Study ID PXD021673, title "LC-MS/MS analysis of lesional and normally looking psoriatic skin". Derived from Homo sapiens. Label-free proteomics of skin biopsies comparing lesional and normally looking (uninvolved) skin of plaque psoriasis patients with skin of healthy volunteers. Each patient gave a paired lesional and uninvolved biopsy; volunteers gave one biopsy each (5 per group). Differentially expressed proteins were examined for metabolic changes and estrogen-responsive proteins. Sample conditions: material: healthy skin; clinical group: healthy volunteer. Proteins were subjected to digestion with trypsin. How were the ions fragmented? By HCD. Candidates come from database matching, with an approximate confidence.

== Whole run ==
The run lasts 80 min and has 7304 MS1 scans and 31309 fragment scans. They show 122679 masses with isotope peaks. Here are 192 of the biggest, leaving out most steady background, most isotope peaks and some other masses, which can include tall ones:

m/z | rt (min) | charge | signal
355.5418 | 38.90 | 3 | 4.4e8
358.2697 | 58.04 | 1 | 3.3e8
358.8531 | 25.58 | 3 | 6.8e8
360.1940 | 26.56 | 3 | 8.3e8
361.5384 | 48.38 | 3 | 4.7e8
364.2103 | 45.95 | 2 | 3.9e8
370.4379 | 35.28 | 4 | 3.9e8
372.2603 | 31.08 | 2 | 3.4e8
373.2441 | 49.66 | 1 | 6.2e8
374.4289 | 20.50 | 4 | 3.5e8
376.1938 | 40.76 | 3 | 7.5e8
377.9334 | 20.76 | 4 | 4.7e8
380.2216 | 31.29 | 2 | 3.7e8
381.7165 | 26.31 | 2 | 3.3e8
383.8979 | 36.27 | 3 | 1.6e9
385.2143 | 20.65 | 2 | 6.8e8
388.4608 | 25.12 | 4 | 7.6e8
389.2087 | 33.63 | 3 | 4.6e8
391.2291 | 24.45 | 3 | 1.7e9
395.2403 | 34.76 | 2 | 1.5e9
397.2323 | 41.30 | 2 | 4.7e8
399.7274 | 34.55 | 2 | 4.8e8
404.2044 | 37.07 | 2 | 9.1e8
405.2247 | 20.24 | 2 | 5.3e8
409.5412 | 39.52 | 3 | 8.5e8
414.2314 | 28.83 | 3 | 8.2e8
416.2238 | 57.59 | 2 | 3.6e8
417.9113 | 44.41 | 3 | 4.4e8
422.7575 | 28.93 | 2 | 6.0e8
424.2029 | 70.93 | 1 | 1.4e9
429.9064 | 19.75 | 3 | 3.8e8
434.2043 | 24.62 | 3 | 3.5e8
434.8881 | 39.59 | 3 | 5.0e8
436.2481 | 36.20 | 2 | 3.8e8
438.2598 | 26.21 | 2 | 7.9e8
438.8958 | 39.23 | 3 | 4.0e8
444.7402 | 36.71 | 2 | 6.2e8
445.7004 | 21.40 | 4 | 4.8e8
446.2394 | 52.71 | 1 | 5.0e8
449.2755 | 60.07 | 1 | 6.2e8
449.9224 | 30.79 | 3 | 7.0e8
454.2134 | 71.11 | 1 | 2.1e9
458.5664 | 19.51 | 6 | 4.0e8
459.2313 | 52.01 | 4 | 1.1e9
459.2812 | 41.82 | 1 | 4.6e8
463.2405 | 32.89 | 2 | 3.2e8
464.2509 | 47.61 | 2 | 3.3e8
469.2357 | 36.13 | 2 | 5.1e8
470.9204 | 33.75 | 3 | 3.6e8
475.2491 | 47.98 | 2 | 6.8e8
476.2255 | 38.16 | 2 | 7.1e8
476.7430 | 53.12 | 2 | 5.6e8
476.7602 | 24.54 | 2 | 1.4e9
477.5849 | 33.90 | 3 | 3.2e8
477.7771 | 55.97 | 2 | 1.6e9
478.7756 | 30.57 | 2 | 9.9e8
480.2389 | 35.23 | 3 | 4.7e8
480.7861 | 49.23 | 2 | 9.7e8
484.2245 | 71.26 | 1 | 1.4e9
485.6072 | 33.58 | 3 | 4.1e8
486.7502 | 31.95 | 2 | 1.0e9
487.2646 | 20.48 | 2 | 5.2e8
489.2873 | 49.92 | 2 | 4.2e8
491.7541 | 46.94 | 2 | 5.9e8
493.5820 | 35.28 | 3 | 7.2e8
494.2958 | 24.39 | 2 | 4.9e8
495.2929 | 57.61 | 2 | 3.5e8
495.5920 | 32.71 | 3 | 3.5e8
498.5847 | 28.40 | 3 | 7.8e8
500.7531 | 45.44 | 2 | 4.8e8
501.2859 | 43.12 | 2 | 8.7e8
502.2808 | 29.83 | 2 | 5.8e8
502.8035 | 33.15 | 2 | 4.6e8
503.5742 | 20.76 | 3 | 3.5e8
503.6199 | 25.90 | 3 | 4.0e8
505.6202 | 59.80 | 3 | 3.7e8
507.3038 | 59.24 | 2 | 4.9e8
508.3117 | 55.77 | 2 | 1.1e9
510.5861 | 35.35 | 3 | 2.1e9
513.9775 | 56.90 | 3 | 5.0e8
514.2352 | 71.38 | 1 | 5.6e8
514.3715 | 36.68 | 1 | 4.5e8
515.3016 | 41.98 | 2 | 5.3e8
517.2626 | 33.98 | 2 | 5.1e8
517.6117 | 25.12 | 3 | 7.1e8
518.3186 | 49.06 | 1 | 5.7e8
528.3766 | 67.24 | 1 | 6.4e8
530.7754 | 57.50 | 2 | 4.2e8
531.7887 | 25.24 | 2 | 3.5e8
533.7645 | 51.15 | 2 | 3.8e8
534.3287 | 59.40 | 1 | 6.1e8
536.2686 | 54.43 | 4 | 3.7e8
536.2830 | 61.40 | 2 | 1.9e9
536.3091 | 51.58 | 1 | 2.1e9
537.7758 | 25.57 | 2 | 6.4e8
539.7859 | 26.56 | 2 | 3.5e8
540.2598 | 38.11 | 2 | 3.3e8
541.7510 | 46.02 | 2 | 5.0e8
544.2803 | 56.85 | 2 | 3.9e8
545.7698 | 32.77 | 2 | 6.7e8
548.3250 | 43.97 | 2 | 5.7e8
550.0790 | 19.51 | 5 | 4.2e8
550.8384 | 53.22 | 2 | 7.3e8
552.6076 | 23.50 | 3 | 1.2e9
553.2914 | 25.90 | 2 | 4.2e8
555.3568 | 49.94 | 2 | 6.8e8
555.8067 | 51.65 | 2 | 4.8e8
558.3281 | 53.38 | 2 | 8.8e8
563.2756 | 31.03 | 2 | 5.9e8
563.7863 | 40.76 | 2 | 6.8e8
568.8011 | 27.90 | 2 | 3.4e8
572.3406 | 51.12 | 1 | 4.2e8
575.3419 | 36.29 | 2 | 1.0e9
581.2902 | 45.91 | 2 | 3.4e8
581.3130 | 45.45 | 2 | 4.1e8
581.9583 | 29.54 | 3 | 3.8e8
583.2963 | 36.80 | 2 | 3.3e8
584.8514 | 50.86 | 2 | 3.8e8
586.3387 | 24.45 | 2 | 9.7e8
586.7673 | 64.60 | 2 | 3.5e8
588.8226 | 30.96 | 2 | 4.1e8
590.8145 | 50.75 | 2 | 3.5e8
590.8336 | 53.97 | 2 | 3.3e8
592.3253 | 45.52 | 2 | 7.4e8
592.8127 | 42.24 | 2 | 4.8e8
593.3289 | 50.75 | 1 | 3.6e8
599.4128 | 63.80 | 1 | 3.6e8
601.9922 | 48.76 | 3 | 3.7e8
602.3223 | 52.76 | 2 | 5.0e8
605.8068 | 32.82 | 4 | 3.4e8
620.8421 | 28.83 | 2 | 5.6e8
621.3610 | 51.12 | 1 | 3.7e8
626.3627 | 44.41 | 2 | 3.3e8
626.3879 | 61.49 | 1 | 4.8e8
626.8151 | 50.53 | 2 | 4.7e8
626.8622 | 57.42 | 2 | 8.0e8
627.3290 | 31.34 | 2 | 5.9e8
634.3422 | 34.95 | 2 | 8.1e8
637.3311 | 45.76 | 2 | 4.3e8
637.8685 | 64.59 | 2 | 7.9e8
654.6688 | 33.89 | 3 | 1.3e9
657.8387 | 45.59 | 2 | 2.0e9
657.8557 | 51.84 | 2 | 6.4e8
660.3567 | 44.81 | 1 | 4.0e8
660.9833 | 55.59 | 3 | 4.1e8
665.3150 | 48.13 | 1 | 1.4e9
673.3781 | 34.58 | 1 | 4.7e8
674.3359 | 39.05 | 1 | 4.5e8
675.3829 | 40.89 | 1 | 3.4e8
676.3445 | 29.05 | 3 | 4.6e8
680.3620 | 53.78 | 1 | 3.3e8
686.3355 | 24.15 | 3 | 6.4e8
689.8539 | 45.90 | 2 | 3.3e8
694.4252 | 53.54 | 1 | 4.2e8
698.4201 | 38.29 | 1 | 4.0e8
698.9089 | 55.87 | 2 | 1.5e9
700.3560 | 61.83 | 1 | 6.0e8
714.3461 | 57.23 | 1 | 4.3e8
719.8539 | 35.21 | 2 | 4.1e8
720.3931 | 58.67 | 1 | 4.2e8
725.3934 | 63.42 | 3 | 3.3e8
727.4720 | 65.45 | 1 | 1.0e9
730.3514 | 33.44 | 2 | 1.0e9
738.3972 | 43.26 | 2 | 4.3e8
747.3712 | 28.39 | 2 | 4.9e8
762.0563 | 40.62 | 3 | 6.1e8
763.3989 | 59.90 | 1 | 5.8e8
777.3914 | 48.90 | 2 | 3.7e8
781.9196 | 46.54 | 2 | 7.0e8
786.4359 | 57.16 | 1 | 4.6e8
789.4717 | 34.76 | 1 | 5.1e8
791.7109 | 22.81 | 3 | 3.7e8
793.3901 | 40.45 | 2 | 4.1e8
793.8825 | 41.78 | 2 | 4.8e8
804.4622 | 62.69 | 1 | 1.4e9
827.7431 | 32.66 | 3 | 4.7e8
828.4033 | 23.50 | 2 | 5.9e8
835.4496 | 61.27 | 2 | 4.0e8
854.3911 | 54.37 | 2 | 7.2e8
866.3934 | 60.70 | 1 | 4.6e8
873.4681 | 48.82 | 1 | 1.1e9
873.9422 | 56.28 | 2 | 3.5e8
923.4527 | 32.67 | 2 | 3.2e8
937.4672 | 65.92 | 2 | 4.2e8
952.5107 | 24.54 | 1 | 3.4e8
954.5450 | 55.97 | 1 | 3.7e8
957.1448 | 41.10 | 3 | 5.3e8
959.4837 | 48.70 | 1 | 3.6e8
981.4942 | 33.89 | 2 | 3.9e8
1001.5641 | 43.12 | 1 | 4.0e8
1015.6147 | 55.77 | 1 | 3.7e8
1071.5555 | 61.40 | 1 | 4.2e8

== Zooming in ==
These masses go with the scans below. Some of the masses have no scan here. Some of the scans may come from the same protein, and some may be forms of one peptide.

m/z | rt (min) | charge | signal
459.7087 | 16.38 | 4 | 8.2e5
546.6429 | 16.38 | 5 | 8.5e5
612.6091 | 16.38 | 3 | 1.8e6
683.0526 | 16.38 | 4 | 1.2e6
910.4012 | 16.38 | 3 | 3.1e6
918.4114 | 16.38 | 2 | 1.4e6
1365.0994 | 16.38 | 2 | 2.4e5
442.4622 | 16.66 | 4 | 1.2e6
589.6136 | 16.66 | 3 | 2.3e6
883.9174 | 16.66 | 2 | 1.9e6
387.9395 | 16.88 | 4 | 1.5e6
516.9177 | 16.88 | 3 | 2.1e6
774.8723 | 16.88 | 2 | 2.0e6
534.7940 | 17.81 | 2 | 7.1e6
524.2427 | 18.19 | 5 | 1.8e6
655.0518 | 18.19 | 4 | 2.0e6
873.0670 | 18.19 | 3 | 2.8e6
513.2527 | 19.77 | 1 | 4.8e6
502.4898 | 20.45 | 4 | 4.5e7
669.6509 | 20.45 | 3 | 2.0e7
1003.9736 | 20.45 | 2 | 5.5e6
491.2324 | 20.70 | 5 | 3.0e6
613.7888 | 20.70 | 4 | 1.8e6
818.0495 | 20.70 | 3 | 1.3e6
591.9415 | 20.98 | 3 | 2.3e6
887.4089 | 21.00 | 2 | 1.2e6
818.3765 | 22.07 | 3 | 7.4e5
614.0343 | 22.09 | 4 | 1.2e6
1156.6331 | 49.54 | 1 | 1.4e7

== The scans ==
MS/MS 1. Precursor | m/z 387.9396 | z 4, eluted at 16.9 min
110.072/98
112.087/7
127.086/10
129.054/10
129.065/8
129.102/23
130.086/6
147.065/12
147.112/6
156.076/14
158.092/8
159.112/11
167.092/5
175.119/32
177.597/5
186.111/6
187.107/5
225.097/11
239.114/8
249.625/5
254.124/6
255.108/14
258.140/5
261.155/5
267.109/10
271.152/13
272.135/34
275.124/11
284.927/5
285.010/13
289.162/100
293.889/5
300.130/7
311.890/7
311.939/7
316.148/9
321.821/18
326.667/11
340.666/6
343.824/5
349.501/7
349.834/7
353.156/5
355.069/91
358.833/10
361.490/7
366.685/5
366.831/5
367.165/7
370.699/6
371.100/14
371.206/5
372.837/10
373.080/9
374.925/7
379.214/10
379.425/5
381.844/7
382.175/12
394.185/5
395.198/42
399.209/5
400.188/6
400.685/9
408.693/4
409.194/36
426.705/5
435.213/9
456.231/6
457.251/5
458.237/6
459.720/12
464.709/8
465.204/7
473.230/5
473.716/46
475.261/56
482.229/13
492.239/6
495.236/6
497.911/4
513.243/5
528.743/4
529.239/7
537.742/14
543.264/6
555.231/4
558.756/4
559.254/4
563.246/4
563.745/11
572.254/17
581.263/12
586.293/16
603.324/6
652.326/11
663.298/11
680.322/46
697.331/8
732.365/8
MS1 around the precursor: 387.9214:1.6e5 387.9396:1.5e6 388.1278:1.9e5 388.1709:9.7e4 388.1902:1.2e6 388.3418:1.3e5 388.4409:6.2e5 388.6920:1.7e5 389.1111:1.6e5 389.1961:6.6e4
Best candidate: GGRQGSHHEQSVNR (0.99)
Interpreted peaks: 110.072 = imm H, 112.087 = imm R-NH3, 158.092 = y1-NH3, 159.112 = int. SV-CO, 175.119 = y1, 187.107 = int. SV, 225.097 = int. SH, 239.114 = int. HE-CO, 254.124 = b3-NH3, 267.109 = int. HE, 271.152 = b3, 272.135 = b6++, 275.124 = int. HH, 289.162 = y2, 316.148 = b9+++, 340.666 = b7++, 358.833 = b10+++, 366.685 = y6++, 371.206 = y3-NH3, 399.209 = b4, 400.188 = b8-H2O++, 400.685 = b8-NH3++, 409.194 = b8++, 426.705 = y7-NH3++, 435.213 = y7++, 456.231 = b5, 457.251 = y4-H2O, 458.237 = y4-NH3, 464.709 = b9-H2O++, 465.204 = b9-NH3++, 473.716 = b9++, 475.261 = y4, 495.236 = y8-NH3++, 497.911 = y13+++, 528.743 = b10-H2O++, 537.742 = b10++, 543.264 = b6, 572.254 = b11-H2O++, 581.263 = b11++, 586.293 = y5-NH3, 603.324 = y5, 652.326 = a7, 663.298 = b7-NH3, 680.322 = b7, 732.365 = y6

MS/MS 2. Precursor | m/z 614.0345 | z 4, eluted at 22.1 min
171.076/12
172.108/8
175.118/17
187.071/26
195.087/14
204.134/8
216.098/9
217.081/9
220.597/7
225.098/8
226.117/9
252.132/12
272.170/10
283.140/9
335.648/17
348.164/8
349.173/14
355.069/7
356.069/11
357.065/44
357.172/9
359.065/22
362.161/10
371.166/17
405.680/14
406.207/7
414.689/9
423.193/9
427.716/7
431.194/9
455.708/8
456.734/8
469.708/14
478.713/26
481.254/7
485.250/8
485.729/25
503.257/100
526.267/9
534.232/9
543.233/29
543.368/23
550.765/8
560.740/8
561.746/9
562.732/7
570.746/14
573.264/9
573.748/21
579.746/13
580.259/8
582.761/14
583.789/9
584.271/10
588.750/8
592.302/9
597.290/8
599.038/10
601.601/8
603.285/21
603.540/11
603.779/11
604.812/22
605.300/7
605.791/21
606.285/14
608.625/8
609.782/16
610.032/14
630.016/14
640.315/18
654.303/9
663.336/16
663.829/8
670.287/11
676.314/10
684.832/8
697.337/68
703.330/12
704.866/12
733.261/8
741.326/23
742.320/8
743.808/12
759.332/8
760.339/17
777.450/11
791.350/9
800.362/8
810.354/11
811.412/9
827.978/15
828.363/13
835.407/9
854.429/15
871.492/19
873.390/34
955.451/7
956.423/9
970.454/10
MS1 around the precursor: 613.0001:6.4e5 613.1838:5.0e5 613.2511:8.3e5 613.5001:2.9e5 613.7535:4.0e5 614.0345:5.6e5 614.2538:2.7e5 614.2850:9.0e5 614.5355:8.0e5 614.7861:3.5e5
Best candidate: DSSRHSASQEGQDTIR(+0.98)GHPGSSR (0.90)
Interpreted peaks: 175.118 = y1, 187.071 = int. EG, 195.087 = b5+++, 216.098 = int. SQ, 217.081 = int. DT, 225.098 = int. HS, 252.132 = y5++, 335.648 = b6++, 349.173 = y7++, 362.161 = b7-H2O++, 371.166 = b7++, 405.680 = b8-H2O++, 406.207 = y4, 414.689 = b8++, 427.716 = y8++, 469.708 = b9-H2O++, 478.713 = b9++, 485.250 = y5-H2O, 503.257 = y5, 526.267 = y10-NH3++, 534.232 = b10-H2O++, 543.233 = b10++, 562.732 = b11-H2O++, 583.789 = y11-NH3++, 592.302 = y11++, 609.782 = p-NH3++++, 610.032 = p-NH3++++ iso1, 640.315 = y6, 670.287 = b6, 676.314 = y13-NH3++, 684.832 = y13++, 697.337 = y7, 741.326 = b7, 743.808 = b14++, 760.339 = b22+++, 791.350 = b15-H2O++, 800.362 = b15++, 810.354 = b8-H2O, 828.363 = b8, 854.429 = y8, 956.423 = b9

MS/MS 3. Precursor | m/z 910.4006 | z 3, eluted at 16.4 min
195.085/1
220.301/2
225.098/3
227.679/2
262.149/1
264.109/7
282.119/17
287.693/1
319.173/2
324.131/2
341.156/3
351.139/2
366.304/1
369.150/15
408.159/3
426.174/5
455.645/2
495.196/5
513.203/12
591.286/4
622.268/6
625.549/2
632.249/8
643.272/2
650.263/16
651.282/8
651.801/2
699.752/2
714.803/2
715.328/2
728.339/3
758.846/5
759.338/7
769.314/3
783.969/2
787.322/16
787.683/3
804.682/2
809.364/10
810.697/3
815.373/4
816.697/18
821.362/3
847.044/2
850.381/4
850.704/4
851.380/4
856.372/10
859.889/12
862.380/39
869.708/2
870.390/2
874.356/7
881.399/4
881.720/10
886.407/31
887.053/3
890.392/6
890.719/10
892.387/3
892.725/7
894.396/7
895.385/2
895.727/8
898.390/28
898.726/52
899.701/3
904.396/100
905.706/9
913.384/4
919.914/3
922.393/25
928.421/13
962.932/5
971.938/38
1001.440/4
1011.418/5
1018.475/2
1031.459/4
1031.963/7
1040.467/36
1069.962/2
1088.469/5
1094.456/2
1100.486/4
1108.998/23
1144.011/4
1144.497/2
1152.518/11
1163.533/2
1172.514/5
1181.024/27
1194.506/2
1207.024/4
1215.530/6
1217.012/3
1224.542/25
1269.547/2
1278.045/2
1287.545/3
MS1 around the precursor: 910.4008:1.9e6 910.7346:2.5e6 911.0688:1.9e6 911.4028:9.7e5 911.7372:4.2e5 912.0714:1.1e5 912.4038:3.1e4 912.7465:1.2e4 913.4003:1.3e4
Best candidate: SGHSGSHHSHTTSQGRSDASHGQSGSR (0.99)
Interpreted peaks: 195.085 = int. GH, 225.098 = int. HS, 262.149 = y2, 264.109 = b3-H2O, 282.119 = b3, 319.173 = y3, 341.156 = a4, 351.139 = b4-H2O, 369.150 = b4, 408.159 = b5-H2O, 426.174 = b5, 495.196 = b6-H2O, 513.203 = b6, 591.286 = y6, 622.268 = a7, 632.249 = b7-H2O, 650.263 = b7, 714.803 = b14++, 715.328 = y14++, 728.339 = y7, 758.846 = y15++, 769.314 = b8-H2O, 787.322 = b8, 809.364 = y16++, 815.373 = y8, 816.697 = y24+++, 821.362 = b16++, 851.380 = y17-NH3++, 856.372 = b17-NH3++, 859.889 = y17++, 862.380 = y25+++, 874.356 = b9, 886.407 = y9, 904.396 = p-H2O+++, 913.384 = b18-H2O++, 919.914 = y18-NH3++, 922.393 = b18++, 928.421 = y18++, 962.932 = y19-H2O++, 971.938 = y19++, 1001.440 = y10, 1011.418 = b10, 1031.459 = y20-H2O++, 1031.963 = y20-NH3++, 1040.467 = y20++, 1069.962 = b21++, 1088.469 = y11, 1094.456 = b11-H2O, 1100.486 = y21-NH3++, 1108.998 = y21++, 1144.011 = y22-NH3++, 1152.518 = y22++, 1172.514 = y23-NH3++, 1181.024 = y23++, 1215.530 = y24-H2O++, 1224.542 = y24++, 1278.045 = b26++

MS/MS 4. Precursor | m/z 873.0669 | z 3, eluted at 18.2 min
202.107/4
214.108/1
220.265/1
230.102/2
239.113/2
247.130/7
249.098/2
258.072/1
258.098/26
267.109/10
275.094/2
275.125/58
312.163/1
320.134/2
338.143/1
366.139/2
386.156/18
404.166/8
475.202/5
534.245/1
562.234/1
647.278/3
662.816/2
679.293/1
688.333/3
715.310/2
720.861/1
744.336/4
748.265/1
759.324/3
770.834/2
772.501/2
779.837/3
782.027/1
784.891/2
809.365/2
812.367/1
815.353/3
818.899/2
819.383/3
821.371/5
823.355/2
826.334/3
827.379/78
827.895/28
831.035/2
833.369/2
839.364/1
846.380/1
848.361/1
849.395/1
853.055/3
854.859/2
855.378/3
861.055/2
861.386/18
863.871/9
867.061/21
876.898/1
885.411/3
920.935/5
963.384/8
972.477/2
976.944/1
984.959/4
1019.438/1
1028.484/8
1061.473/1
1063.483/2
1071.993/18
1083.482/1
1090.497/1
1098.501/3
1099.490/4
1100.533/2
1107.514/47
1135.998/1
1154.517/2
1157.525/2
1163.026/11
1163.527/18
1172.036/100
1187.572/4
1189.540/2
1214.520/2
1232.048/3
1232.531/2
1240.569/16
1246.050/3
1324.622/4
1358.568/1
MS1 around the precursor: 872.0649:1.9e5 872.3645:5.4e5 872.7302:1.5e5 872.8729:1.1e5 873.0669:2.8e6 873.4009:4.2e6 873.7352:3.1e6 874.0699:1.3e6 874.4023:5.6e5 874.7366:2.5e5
Best candidate: HHEASSQADSSRHSQVGQGQSSGPR (0.99)
Interpreted peaks: 239.113 = int. HE-CO, 247.130 = a2, 249.098 = int. HE-H2O, 267.109 = int. HE, 275.125 = b2, 312.163 = y3-NH3, 320.134 = int. HEA-H2O, 338.143 = int. HEA, 386.156 = b3-H2O, 404.166 = b3, 475.202 = b4, 562.234 = b5, 647.278 = b12++, 662.816 = y13++, 688.333 = y7, 759.324 = b14++, 818.899 = y16-H2O++, 819.383 = y16-NH3++, 823.355 = b15++, 827.379 = y24+++, 827.895 = y16++, 848.361 = b8, 863.871 = b16-H2O++, 867.061 = p-H2O+++, 876.898 = y17-NH3++, 885.411 = y17++, 920.935 = y18++, 963.384 = b9, 972.477 = y10, 984.959 = y19++, 1028.484 = y20++, 1063.483 = y21-NH3++, 1071.993 = y21++, 1098.501 = y22-H2O++, 1100.533 = y11, 1107.514 = y22++, 1135.998 = b22-H2O++, 1163.026 = y23-H2O++, 1163.527 = y23-NH3++, 1172.036 = y23++, 1187.572 = y12, 1232.048 = y24-NH3++, 1240.569 = y24++, 1324.622 = y13

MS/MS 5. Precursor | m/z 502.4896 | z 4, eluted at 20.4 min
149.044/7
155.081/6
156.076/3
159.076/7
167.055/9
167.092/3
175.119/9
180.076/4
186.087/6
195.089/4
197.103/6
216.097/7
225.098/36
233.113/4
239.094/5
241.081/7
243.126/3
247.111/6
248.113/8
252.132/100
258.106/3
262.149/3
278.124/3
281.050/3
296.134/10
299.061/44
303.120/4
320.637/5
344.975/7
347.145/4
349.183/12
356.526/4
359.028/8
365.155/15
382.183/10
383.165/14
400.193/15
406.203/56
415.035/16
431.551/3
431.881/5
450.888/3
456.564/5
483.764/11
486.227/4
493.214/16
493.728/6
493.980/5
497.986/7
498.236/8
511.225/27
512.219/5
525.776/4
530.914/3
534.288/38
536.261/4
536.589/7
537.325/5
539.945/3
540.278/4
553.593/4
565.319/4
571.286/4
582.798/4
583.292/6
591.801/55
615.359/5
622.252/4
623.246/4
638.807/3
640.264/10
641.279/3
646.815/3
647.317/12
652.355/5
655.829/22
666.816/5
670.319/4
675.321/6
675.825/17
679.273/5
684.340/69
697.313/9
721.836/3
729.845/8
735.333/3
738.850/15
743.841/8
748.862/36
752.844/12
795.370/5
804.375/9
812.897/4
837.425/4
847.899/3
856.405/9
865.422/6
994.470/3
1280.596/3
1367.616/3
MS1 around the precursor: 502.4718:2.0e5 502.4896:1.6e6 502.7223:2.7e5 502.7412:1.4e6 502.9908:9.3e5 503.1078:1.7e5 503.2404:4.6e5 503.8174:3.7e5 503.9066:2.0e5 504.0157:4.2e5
Against scan 2, this peptide measures about 446.18 Da lighter. Recurring here: that scan's y1, y4 and y5++.
Best candidate: HSASQEGQDTIRGHPGSSR (0.99)
Interpreted peaks: 155.081 = int. PG, 159.076 = int. SA, 167.092 = int. GH-CO, 175.119 = y1, 186.087 = int. GQ, 195.089 = int. GH, 197.103 = a2, 216.097 = int. SQ, 225.098 = b2, 233.113 = y7+++, 243.126 = y5-H2O++, 247.111 = b5-H2O++, 252.132 = y5++, 258.106 = int. QE, 262.149 = y2, 278.124 = b3-H2O, 296.134 = b3, 320.637 = b6++, 349.183 = y3, 356.526 = y10+++, 365.155 = b4-H2O, 383.165 = b4, 406.203 = y4, 456.564 = y13+++, 483.764 = y9++, 486.227 = y5-NH3, 493.214 = b5-H2O, 497.986 = p-H2O++++, 498.236 = p-NH3++++, 511.225 = b5, 525.776 = y10-NH3++, 534.288 = y10++, 553.593 = b16+++, 582.798 = y11-H2O++, 583.292 = y11-NH3++, 591.801 = y11++, 622.252 = b6-H2O, 623.246 = b6-NH3, 640.264 = b6, 647.317 = y12-NH3++, 655.829 = y12++, 675.825 = y13-NH3++, 679.273 = b7-H2O, 684.340 = y13++, 743.841 = b14-H2O++, 748.862 = y14++, 752.844 = b14++, 804.375 = y15-NH3++, 812.897 = y15++, 847.899 = y16-NH3++, 856.405 = y16++, 1367.616 = b13

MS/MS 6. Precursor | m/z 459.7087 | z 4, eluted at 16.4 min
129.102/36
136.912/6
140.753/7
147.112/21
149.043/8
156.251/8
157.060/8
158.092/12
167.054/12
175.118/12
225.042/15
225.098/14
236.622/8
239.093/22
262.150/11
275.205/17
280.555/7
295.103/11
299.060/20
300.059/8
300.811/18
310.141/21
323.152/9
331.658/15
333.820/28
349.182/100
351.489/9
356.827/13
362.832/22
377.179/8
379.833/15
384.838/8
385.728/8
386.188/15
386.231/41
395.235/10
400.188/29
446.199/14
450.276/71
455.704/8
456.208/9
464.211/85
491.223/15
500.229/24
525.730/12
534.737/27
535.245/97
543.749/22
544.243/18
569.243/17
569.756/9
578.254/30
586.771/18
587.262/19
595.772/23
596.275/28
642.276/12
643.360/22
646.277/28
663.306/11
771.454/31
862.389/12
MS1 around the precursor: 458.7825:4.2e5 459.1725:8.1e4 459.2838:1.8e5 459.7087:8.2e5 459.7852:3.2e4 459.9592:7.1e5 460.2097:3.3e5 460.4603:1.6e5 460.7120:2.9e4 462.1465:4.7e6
Best candidate: HSGSRHHEASSQADSSR (0.99)
Interpreted peaks: 158.092 = y1-NH3, 175.118 = y1, 225.098 = b2, 262.150 = y2, 310.141 = b8+++, 331.658 = b6++, 333.820 = b9+++, 349.182 = y3, 362.832 = b10+++, 400.188 = b7++, 446.199 = y4-H2O, 455.704 = b8-H2O++, 456.208 = b8-H2O++ iso1, 464.211 = y4, 491.223 = b9-H2O++, 500.229 = b9++, 534.737 = b10-H2O++, 535.245 = y5, 543.749 = b10++, 578.254 = b11-H2O++, 587.262 = b11++, 642.276 = b12-H2O++, 646.277 = y6-NH3, 663.306 = y6

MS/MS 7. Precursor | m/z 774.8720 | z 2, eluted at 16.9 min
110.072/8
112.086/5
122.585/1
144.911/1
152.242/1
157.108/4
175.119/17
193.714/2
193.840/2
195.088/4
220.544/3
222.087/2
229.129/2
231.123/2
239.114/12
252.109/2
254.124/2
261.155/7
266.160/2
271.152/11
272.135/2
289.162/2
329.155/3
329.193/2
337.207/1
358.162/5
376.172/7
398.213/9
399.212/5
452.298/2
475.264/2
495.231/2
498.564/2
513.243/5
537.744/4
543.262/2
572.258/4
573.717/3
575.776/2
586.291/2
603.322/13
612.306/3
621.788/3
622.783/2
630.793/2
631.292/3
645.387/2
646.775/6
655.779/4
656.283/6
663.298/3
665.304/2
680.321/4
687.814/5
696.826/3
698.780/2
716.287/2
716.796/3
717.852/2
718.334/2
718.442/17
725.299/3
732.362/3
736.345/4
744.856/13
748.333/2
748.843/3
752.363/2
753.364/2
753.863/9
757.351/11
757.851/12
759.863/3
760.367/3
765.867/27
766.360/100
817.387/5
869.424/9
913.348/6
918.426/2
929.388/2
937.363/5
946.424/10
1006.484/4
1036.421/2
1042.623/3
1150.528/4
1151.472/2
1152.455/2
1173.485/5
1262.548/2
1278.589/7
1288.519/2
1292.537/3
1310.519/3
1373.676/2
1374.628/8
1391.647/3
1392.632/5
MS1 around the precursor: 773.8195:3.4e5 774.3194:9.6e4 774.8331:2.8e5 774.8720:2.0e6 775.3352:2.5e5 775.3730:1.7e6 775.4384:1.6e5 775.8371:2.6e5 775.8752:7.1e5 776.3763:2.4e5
The same neutral mass as scan 1, in a different charge state and at about the same time. The peaks in common include that scan's b6, b7, b10++, y1, y2, y4, y5 and y6.
Best candidate: GGRQGSHHEQSVNR (0.99)
Interpreted peaks: 110.072 = imm H, 112.086 = imm R-NH3, 157.108 = y1-H2O, 175.119 = y1, 254.124 = b3-NH3, 271.152 = b3, 272.135 = y2-NH3, 289.162 = y2, 399.212 = b4, 475.264 = y4, 495.231 = y8-NH3++, 537.744 = b10++, 543.262 = b6, 572.258 = b11-H2O++, 575.776 = y10++, 586.291 = y5-NH3, 603.322 = y5, 621.788 = b12-H2O++, 630.793 = b12++, 631.292 = y11-NH3++, 663.298 = b7-NH3, 680.321 = b7, 687.814 = b13++, 717.852 = y12++, 732.362 = y6, 765.867 = p-H2O++, 766.360 = p-NH3++, 817.387 = b8, 869.424 = y7, 918.426 = a9, 929.388 = b9-NH3, 946.424 = b9, 1006.484 = y8, 1150.528 = y10, 1278.589 = y11, 1374.628 = b13

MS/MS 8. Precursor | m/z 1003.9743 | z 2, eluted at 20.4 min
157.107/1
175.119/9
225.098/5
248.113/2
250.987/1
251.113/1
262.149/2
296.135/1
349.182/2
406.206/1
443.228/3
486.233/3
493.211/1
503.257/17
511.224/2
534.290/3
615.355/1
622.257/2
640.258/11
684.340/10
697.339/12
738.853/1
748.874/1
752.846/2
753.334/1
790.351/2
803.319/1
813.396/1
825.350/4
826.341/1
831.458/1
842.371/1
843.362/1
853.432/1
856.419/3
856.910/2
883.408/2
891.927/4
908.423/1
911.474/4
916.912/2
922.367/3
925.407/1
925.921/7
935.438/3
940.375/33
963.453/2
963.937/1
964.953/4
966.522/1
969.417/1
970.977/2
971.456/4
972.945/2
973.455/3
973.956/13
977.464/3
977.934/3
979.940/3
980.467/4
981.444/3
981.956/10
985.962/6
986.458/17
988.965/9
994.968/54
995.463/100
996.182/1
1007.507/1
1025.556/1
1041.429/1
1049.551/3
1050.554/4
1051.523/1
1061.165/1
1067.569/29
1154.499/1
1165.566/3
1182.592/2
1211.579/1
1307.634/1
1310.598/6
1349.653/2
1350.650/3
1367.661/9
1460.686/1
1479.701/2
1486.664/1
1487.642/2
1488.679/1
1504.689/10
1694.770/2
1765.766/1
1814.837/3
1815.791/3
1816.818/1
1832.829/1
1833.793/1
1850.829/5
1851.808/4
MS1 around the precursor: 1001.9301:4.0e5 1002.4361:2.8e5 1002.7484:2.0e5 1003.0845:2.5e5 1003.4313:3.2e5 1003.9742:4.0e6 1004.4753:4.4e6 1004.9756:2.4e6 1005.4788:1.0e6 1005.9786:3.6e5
Same neutral mass as scan 5, at another charge and at about the same time. The peaks in common include that scan's y1, y2, y3, y4, y10++, y13++, y14++ and y16++.
Best candidate: HSASQEGQDTIRGHPGSSR (0.99)
Interpreted peaks: 157.107 = y1-H2O, 175.119 = y1, 225.098 = b2, 262.149 = y2, 296.135 = b3, 349.182 = y3, 406.206 = y4, 486.233 = y5-NH3, 493.211 = b5-H2O, 503.257 = y5, 511.224 = b5, 534.290 = y10++, 622.257 = b6-H2O, 640.258 = b6, 684.340 = y13++, 697.339 = y7, 748.874 = y14++, 752.846 = b14++, 825.350 = b8, 853.432 = y8, 856.419 = y16++, 883.408 = y17-NH3++, 891.927 = y17++, 916.912 = b18++, 922.367 = b9-H2O, 935.438 = y18++, 940.375 = b9, 966.522 = y9, 994.968 = p-H2O++, 995.463 = p-NH3++, 1041.429 = b10, 1049.551 = y10-H2O, 1050.554 = y10-NH3, 1067.569 = y10, 1154.499 = b11, 1165.566 = y11-NH3, 1182.592 = y11, 1310.598 = b12, 1349.653 = y13-H2O, 1350.650 = y13-NH3, 1367.661 = y13, 1479.701 = y14-NH3, 1486.664 = b14-H2O, 1487.642 = b14-NH3, 1504.689 = b14, 1694.770 = y16-NH3, 1814.837 = b18-H2O, 1815.791 = b18-NH3, 1832.829 = b18

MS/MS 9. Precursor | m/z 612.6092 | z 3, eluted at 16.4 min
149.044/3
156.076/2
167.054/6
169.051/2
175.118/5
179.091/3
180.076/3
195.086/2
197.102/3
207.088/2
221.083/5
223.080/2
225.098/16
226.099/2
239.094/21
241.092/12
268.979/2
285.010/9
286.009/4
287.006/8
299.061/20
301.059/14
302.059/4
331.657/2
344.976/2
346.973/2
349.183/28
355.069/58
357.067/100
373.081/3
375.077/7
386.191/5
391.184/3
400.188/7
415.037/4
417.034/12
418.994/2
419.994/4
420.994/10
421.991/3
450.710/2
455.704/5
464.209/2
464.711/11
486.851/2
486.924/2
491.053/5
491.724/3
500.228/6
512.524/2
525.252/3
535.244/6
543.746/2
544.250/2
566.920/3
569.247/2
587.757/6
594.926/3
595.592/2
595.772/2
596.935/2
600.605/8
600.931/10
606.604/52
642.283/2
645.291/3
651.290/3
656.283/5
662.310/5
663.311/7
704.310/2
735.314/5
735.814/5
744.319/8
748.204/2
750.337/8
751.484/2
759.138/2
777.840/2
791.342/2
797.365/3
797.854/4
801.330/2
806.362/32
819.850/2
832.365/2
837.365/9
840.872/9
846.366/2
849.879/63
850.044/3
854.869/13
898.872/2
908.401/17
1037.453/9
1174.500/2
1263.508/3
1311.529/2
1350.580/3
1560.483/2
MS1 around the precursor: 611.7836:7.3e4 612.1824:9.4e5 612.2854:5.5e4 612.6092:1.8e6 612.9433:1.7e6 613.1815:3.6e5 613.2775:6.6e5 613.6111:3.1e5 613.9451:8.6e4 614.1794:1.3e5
Same neutral mass as scan 6, at another charge and at about the same time. The peaks in common include scan 6's b7++, b9++, b10++, y1, y3, y4, y5 and y6.
Best candidate: HSGSRHHEASSQADSSR (0.99)
Interpreted peaks: 175.118 = y1, 197.102 = a2, 207.088 = b2-H2O, 225.098 = b2, 331.657 = b6++, 349.183 = y3, 391.184 = b7-H2O++, 400.188 = b7++, 455.704 = b8-H2O++, 464.209 = y4, 464.711 = b8++, 500.228 = b9++, 525.252 = b5, 535.244 = y5, 543.746 = b10++, 566.920 = y16+++, 587.757 = y11++, 606.604 = p-H2O+++, 642.283 = b12-H2O++, 645.291 = b6-NH3, 651.290 = b12++, 656.283 = y12++, 662.310 = b6, 663.311 = y6, 735.314 = b14-H2O++, 735.814 = b14-NH3++, 744.319 = b14++, 750.337 = y7, 777.840 = y14++, 797.365 = y15-H2O++, 797.854 = y15-NH3++, 806.362 = y15++, 837.365 = y8, 840.872 = y16-H2O++, 849.879 = y16++, 908.401 = y9, 1037.453 = y10, 1174.500 = y11

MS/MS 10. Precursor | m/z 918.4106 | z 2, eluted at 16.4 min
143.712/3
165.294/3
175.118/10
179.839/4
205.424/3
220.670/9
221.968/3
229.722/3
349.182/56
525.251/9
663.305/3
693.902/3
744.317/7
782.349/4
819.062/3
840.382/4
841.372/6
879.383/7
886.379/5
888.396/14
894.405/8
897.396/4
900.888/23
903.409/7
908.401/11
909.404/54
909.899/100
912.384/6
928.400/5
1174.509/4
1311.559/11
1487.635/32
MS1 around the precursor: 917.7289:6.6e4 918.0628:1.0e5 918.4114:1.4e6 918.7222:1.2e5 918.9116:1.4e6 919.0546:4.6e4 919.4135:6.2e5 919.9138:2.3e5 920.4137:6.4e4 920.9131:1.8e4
The same neutral mass as scan 9, at another charge and at about the same time. Shared peaks include scan 9's b5, b14++, y1, y3, y6, y9 and y11.
Best candidate: HSGSRHHEASSQADSSR (0.90)
Interpreted peaks: 175.118 = y1, 349.182 = y3, 525.251 = b5, 663.305 = y6, 744.317 = b14++, 782.349 = b7-NH3, 841.372 = y16-NH3++, 908.401 = y9, 909.404 = p-H2O++, 909.899 = p-NH3++, 928.400 = b8, 1174.509 = y11, 1311.559 = y12, 1487.635 = b14

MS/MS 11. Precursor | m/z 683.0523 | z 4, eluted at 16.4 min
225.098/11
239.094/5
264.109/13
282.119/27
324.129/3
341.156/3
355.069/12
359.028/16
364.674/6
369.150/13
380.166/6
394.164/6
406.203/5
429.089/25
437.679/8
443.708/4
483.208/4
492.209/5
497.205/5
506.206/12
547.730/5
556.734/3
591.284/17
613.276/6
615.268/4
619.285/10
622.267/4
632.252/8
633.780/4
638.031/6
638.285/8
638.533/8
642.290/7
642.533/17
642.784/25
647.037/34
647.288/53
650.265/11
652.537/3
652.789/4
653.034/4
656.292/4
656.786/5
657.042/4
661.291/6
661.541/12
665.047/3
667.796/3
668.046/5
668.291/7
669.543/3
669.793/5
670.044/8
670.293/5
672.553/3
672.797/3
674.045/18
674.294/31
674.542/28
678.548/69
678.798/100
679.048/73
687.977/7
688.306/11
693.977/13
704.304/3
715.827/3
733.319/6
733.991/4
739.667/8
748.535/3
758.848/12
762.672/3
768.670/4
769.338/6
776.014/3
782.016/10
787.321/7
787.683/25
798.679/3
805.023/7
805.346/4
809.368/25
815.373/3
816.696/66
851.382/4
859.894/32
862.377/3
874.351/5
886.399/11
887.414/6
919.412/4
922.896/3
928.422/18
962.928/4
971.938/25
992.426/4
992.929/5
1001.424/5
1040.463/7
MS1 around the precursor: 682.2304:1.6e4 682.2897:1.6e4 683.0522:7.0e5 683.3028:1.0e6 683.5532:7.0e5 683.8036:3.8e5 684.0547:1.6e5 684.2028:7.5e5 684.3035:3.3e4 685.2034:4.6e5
The same neutral mass as scan 3, in a different charge state and at about the same time. Recurring here: scan 3's y15++, y16++, y17++, y18++, y19++, y20++, y24+++ and y25+++.
Best candidate: SGHSGSHHSHTTSQGRSDASHGQSGSR (0.99)
Interpreted peaks: 225.098 = int. HS, 264.109 = b3-H2O, 282.119 = b3, 341.156 = a4, 364.674 = y7++, 369.150 = b4, 394.164 = b8++, 406.203 = y4, 437.679 = b9++, 443.708 = y9++, 497.205 = b10-H2O++, 506.206 = b10++, 547.730 = b11-H2O++, 556.734 = b11++, 591.284 = y6, 615.268 = b18+++, 619.285 = y18+++, 622.267 = a7, 632.252 = b7-H2O, 642.290 = y13-H2O++, 642.784 = y13-NH3++, 647.037 = y25++++, 647.288 = y25++++ iso1, 650.265 = b7, 661.291 = y26++++, 661.541 = y26++++ iso1, 678.548 = p-H2O++++, 678.798 = p-NH3++++, 679.048 = p-NH3++++ iso1, 693.977 = y20+++, 739.667 = y21+++, 758.848 = y15++, 768.670 = y22+++, 787.321 = b8, 787.683 = y23+++, 809.368 = y16++, 815.373 = y8, 816.696 = y24+++, 851.382 = y17-NH3++, 859.894 = y17++, 862.377 = y25+++, 874.351 = b9, 886.399 = y9, 919.412 = y18-H2O++, 928.422 = y18++, 962.928 = y19-H2O++, 971.938 = y19++, 992.426 = b20-H2O++, 992.929 = b20-H2O++ iso1, 1001.424 = y10, 1040.463 = y20++

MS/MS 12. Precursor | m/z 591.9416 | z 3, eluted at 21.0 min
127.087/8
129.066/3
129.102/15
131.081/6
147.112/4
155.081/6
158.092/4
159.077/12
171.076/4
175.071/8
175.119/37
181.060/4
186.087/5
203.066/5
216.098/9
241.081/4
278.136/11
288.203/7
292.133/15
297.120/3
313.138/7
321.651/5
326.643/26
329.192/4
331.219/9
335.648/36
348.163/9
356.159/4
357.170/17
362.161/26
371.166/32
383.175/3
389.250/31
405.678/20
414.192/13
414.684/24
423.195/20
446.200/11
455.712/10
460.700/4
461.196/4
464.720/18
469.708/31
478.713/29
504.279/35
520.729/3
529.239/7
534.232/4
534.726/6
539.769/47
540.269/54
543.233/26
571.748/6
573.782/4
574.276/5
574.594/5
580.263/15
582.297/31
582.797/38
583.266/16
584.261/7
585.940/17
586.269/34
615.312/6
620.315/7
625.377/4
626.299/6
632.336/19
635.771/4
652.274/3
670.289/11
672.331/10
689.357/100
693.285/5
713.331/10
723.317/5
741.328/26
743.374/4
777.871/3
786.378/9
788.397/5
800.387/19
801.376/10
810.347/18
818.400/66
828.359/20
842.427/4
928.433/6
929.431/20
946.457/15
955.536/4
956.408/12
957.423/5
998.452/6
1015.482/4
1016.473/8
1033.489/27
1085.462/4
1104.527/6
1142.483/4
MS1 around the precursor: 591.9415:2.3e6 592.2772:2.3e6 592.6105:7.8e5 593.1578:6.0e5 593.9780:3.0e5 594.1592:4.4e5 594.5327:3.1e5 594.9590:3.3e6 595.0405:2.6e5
Compared with scan 2, the neutral mass is about 679.31 Da lighter. The peaks in common include scan 2's b7, b7++, b8, b8++, b9, b9++, b10++ and y1.
Best candidate: DSSRHSASQEGQDTIR (0.99)
Interpreted peaks: 131.081 = int. SA-CO, 158.092 = y1-NH3, 159.077 = int. SA, 175.071 = a2, 175.119 = y1, 186.087 = int. GQ, 203.066 = b2, 216.098 = int. SQ, 288.203 = y2, 292.133 = b5++, 326.643 = b6-H2O++, 335.648 = b6++, 362.161 = b7-H2O++, 371.166 = b7++, 389.250 = y3, 405.678 = b8-H2O++, 414.684 = b8++, 446.200 = b4, 469.708 = b9-H2O++, 478.713 = b9++, 504.279 = y4, 534.232 = b10-H2O++, 534.726 = b10-NH3++, 543.233 = b10++, 571.748 = b11++, 585.940 = p-H2O+++, 586.269 = p-NH3+++, 615.312 = y5-NH3, 632.336 = y5, 635.771 = b12++, 652.274 = b6-H2O, 670.289 = b6, 672.331 = y6-NH3, 689.357 = y6, 693.285 = b13++, 713.331 = a7, 723.317 = b7-H2O, 741.328 = b7, 777.871 = y14-NH3++, 786.378 = y14++, 800.387 = y7-H2O, 801.376 = y7-NH3, 810.347 = b8-H2O, 818.400 = y7, 828.359 = b8, 929.431 = y8-NH3, 946.457 = y8, 956.408 = b9, 1015.482 = y9-H2O, 1016.473 = y9-NH3, 1033.489 = y9, 1085.462 = b10, 1104.527 = y10, 1142.483 = b11

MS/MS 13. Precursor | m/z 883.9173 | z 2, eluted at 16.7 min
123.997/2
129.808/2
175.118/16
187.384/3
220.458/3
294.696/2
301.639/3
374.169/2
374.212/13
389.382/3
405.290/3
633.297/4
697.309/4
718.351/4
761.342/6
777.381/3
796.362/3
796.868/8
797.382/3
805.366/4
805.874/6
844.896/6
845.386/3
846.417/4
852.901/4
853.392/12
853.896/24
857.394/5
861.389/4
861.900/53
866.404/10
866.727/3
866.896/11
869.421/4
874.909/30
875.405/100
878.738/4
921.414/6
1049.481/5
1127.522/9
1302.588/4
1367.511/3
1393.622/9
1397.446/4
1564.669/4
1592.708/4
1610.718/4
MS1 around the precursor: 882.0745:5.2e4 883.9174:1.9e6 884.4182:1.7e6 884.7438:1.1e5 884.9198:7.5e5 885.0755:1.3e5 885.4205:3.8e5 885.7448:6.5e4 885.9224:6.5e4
Best candidate: TGTSTGGRQGSHHEQAR (0.90)
Interpreted peaks: 175.118 = y1, 374.212 = y3, 697.309 = b14++, 718.351 = b8, 761.342 = b15++, 777.381 = y6, 796.362 = y15-NH3++, 796.868 = b16++, 846.417 = b9, 874.909 = p-H2O++, 875.405 = p-NH3++, 921.414 = y8, 1049.481 = y9, 1127.522 = b12, 1302.588 = y12-NH3, 1393.622 = b14, 1592.708 = b16

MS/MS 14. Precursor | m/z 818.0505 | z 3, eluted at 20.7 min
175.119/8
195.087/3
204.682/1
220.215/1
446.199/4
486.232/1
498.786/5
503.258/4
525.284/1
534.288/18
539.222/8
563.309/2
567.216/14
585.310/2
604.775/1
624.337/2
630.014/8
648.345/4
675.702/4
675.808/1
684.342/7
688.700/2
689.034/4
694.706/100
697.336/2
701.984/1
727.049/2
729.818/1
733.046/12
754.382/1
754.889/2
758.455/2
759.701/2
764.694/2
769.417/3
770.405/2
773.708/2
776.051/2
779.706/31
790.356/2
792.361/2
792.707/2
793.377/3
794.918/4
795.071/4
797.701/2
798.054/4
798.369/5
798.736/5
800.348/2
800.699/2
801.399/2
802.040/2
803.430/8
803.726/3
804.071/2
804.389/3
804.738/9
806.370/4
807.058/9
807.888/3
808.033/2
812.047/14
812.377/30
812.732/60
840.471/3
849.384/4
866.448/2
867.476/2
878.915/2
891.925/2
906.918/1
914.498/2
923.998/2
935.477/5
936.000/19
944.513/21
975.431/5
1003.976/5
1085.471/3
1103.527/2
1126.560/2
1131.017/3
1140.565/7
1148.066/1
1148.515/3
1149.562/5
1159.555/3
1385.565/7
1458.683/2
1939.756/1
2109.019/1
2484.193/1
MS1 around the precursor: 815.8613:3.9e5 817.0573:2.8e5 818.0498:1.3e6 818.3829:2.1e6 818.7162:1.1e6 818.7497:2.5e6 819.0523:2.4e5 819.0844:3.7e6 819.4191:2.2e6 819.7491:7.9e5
Compared with scan 2, this peptide measures about 0.98 Da lighter. Shared peaks include that scan's b15++, y1, y5 and y7. Shifted by that mass, divided by the ion's charge: that scan's y13++ to 684.342.
Best candidate: DSSRHSASQEGQDTIRGHPGSSR (0.90)
Interpreted peaks: 175.119 = y1, 446.199 = b4, 486.232 = y5-NH3, 503.258 = y5, 525.284 = y10-H2O++, 534.288 = y10++, 684.342 = y13++, 697.336 = y7, 779.706 = y22+++, 800.348 = b15++, 812.047 = p-H2O+++, 812.377 = p-NH3+++, 891.925 = y17++, 906.918 = b17++, 1003.976 = y19++, 1085.471 = b10, 1385.565 = b13

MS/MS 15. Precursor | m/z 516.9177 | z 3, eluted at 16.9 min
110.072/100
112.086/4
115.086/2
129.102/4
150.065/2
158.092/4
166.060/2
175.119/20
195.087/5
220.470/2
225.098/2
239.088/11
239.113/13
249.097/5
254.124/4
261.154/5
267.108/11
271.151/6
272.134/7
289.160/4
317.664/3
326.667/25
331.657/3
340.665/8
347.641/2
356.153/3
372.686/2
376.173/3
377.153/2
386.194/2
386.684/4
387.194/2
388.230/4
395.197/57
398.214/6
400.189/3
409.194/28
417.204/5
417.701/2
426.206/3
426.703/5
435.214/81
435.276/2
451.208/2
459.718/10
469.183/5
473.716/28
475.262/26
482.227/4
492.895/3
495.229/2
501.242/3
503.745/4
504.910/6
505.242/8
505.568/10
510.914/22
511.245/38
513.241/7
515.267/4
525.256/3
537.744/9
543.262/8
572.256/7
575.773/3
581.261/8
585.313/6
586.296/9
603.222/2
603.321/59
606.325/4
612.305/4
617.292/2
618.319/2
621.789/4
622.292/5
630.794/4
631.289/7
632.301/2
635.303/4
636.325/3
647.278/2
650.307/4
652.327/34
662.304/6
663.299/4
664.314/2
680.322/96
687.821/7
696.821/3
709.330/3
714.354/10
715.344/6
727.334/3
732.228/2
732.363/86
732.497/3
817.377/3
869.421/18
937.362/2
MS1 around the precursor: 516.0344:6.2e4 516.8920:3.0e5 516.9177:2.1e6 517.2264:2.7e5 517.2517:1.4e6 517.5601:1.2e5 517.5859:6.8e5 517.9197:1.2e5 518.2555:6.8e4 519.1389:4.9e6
The same neutral mass as scan 7, at another charge and at about the same time. The peaks in common include that scan's b13++, y1, y2, y4, y5, y6, y7 and y10++.
Best candidate: GGRQGSHHEQSVNR (0.99)
Interpreted peaks: 110.072 = imm H, 112.086 = imm R-NH3, 158.092 = y1-NH3, 175.119 = y1, 225.098 = int. SH, 239.113 = int. HE-CO, 249.097 = int. HE-H2O, 254.124 = b3-NH3, 267.108 = int. HE, 271.151 = b3, 272.134 = b6++, 289.160 = y2, 331.657 = b7-H2O++, 340.665 = b7++, 388.230 = y3, 400.189 = b8-H2O++, 409.194 = b8++, 426.206 = y7-H2O++, 426.703 = y7-NH3++, 435.214 = y7++, 473.716 = b9++, 475.262 = y4, 495.229 = y8-NH3++, 503.745 = y8++, 510.914 = p-H2O+++, 511.245 = p-NH3+++, 515.267 = a6, 525.256 = b6-H2O, 537.744 = b10++, 543.262 = b6, 572.256 = b11-H2O++, 575.773 = y10++, 581.261 = b11++, 585.313 = y5-H2O, 586.296 = y5-NH3, 603.321 = y5, 621.789 = b12-H2O++, 622.292 = b12-H2O++ iso1, 630.794 = b12++, 631.289 = y11-NH3++, 652.327 = a7, 663.299 = b7-NH3, 680.322 = b7, 687.821 = b13++, 714.354 = y6-H2O, 732.363 = y6, 817.377 = b8, 869.421 = y7

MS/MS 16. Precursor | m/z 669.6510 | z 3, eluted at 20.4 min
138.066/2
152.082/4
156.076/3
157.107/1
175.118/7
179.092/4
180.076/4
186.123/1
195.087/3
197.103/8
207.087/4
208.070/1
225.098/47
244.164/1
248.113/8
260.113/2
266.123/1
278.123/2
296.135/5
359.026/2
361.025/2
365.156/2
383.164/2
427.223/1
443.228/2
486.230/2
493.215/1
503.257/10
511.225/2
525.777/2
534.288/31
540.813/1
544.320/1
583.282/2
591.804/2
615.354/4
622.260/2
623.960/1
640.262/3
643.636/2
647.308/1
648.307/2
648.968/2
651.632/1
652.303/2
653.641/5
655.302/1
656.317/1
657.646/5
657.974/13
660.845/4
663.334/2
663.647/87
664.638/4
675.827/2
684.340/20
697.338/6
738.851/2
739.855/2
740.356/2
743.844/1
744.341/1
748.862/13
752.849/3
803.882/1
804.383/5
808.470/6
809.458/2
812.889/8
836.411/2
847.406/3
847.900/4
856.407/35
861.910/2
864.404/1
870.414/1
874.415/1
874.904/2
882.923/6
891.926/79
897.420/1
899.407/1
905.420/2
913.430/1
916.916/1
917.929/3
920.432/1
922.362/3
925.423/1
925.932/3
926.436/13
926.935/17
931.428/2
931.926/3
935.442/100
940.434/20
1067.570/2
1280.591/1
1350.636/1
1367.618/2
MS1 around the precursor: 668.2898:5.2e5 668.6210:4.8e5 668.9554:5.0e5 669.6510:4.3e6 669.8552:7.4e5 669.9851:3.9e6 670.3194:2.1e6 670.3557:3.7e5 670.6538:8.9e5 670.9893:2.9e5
Same neutral mass as scan 5, in a different charge state and at about the same time. Shared peaks include scan 5's b14++, y1, y10++, y11++, y13++, y14++, y15++ and y16++.
Best candidate: HSASQEGQDTIRGHPGSSR (0.99)
Interpreted peaks: 157.107 = y1-H2O, 175.118 = y1, 195.087 = int. GH, 197.103 = a2, 207.087 = b2-H2O, 225.098 = b2, 278.123 = b3-H2O, 296.135 = b3, 365.156 = b4-H2O, 383.164 = b4, 427.223 = y8++, 486.230 = y5-NH3, 493.215 = b5-H2O, 503.257 = y5, 511.225 = b5, 525.777 = y10-NH3++, 534.288 = y10++, 583.282 = y11-NH3++, 591.804 = y11++, 622.260 = b6-H2O, 623.960 = y18+++, 640.262 = b6, 663.647 = p-H2O+++, 675.827 = y13-NH3++, 684.340 = y13++, 697.338 = y7, 739.855 = y14-H2O++, 740.356 = y14-NH3++, 743.844 = b14-H2O++, 744.341 = b14-NH3++, 748.862 = y14++, 752.849 = b14++, 803.882 = y15-H2O++, 804.383 = y15-NH3++, 812.889 = y15++, 836.411 = y8-NH3, 847.406 = y16-H2O++, 847.900 = y16-NH3++, 856.407 = y16++, 864.404 = b17-H2O++, 882.923 = y17-H2O++, 891.926 = y17++, 916.916 = b18++, 922.362 = b9-H2O, 926.436 = y18-H2O++, 926.935 = y18-NH3++, 935.442 = y18++, 1067.570 = y10, 1350.636 = y13-NH3, 1367.618 = b13

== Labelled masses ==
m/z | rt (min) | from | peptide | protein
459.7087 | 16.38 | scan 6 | HSGSRHHEASSQADSSR | FLG
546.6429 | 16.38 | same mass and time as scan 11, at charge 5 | SGHSGSHHSHTTSQGRSDASHGQSGSR | FLG
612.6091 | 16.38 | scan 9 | HSGSRHHEASSQADSSR | FLG
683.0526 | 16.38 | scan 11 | SGHSGSHHSHTTSQGRSDASHGQSGSR | FLG
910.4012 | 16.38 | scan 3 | SGHSGSHHSHTTSQGRSDASHGQSGSR | FLG
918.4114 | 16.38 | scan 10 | HSGSRHHEASSQADSSR | FLG
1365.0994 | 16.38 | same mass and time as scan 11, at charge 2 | SGHSGSHHSHTTSQGRSDASHGQSGSR | FLG
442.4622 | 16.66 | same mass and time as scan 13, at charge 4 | TGTSTGGRQGSHHEQAR | FLG
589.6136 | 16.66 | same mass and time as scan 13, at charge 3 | TGTSTGGRQGSHHEQAR | FLG
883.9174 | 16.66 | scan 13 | TGTSTGGRQGSHHEQAR | FLG
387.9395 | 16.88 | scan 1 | GGRQGSHHEQSVNR | FLG
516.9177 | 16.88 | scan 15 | GGRQGSHHEQSVNR | FLG
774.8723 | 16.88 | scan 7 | GGRQGSHHEQSVNR | FLG
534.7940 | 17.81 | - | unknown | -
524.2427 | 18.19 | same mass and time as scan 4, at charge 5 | HHEASSQADSSRHSQVGQGQSSGPR | FLG
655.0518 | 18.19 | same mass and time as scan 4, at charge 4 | HHEASSQADSSRHSQVGQGQSSGPR | FLG
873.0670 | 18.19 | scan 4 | HHEASSQADSSRHSQVGQGQSSGPR | FLG
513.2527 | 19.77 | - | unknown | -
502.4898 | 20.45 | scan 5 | HSASQEGQDTIRGHPGSSR | FLG
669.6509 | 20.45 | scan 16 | HSASQEGQDTIRGHPGSSR | FLG
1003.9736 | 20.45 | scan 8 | HSASQEGQDTIRGHPGSSR | FLG
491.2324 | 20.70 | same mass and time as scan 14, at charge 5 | DSSRHSASQEGQDTIRGHPGSSR | FLG
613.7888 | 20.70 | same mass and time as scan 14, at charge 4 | DSSRHSASQEGQDTIRGHPGSSR | FLG
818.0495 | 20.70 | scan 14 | DSSRHSASQEGQDTIRGHPGSSR | FLG
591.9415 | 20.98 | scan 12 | DSSRHSASQEGQDTIR | FLG
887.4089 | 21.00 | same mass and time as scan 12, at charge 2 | DSSRHSASQEGQDTIR | FLG
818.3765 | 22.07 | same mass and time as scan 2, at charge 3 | DSSRHSASQEGQDTIR(+0.98)GHPGSSR | FLG
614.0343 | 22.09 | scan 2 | DSSRHSASQEGQDTIR(+0.98)GHPGSSR | FLG
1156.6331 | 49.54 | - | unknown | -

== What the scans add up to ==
- Scans 1, 2, 3, 4, 5, 6, 7, 8, 9, 10, 11, 12, 13, 14, 15 and 16: 8 peptides of Filaggrin (FLG, P20930). These scans cover residues 485-565 and 583-612 of its 4061 residues.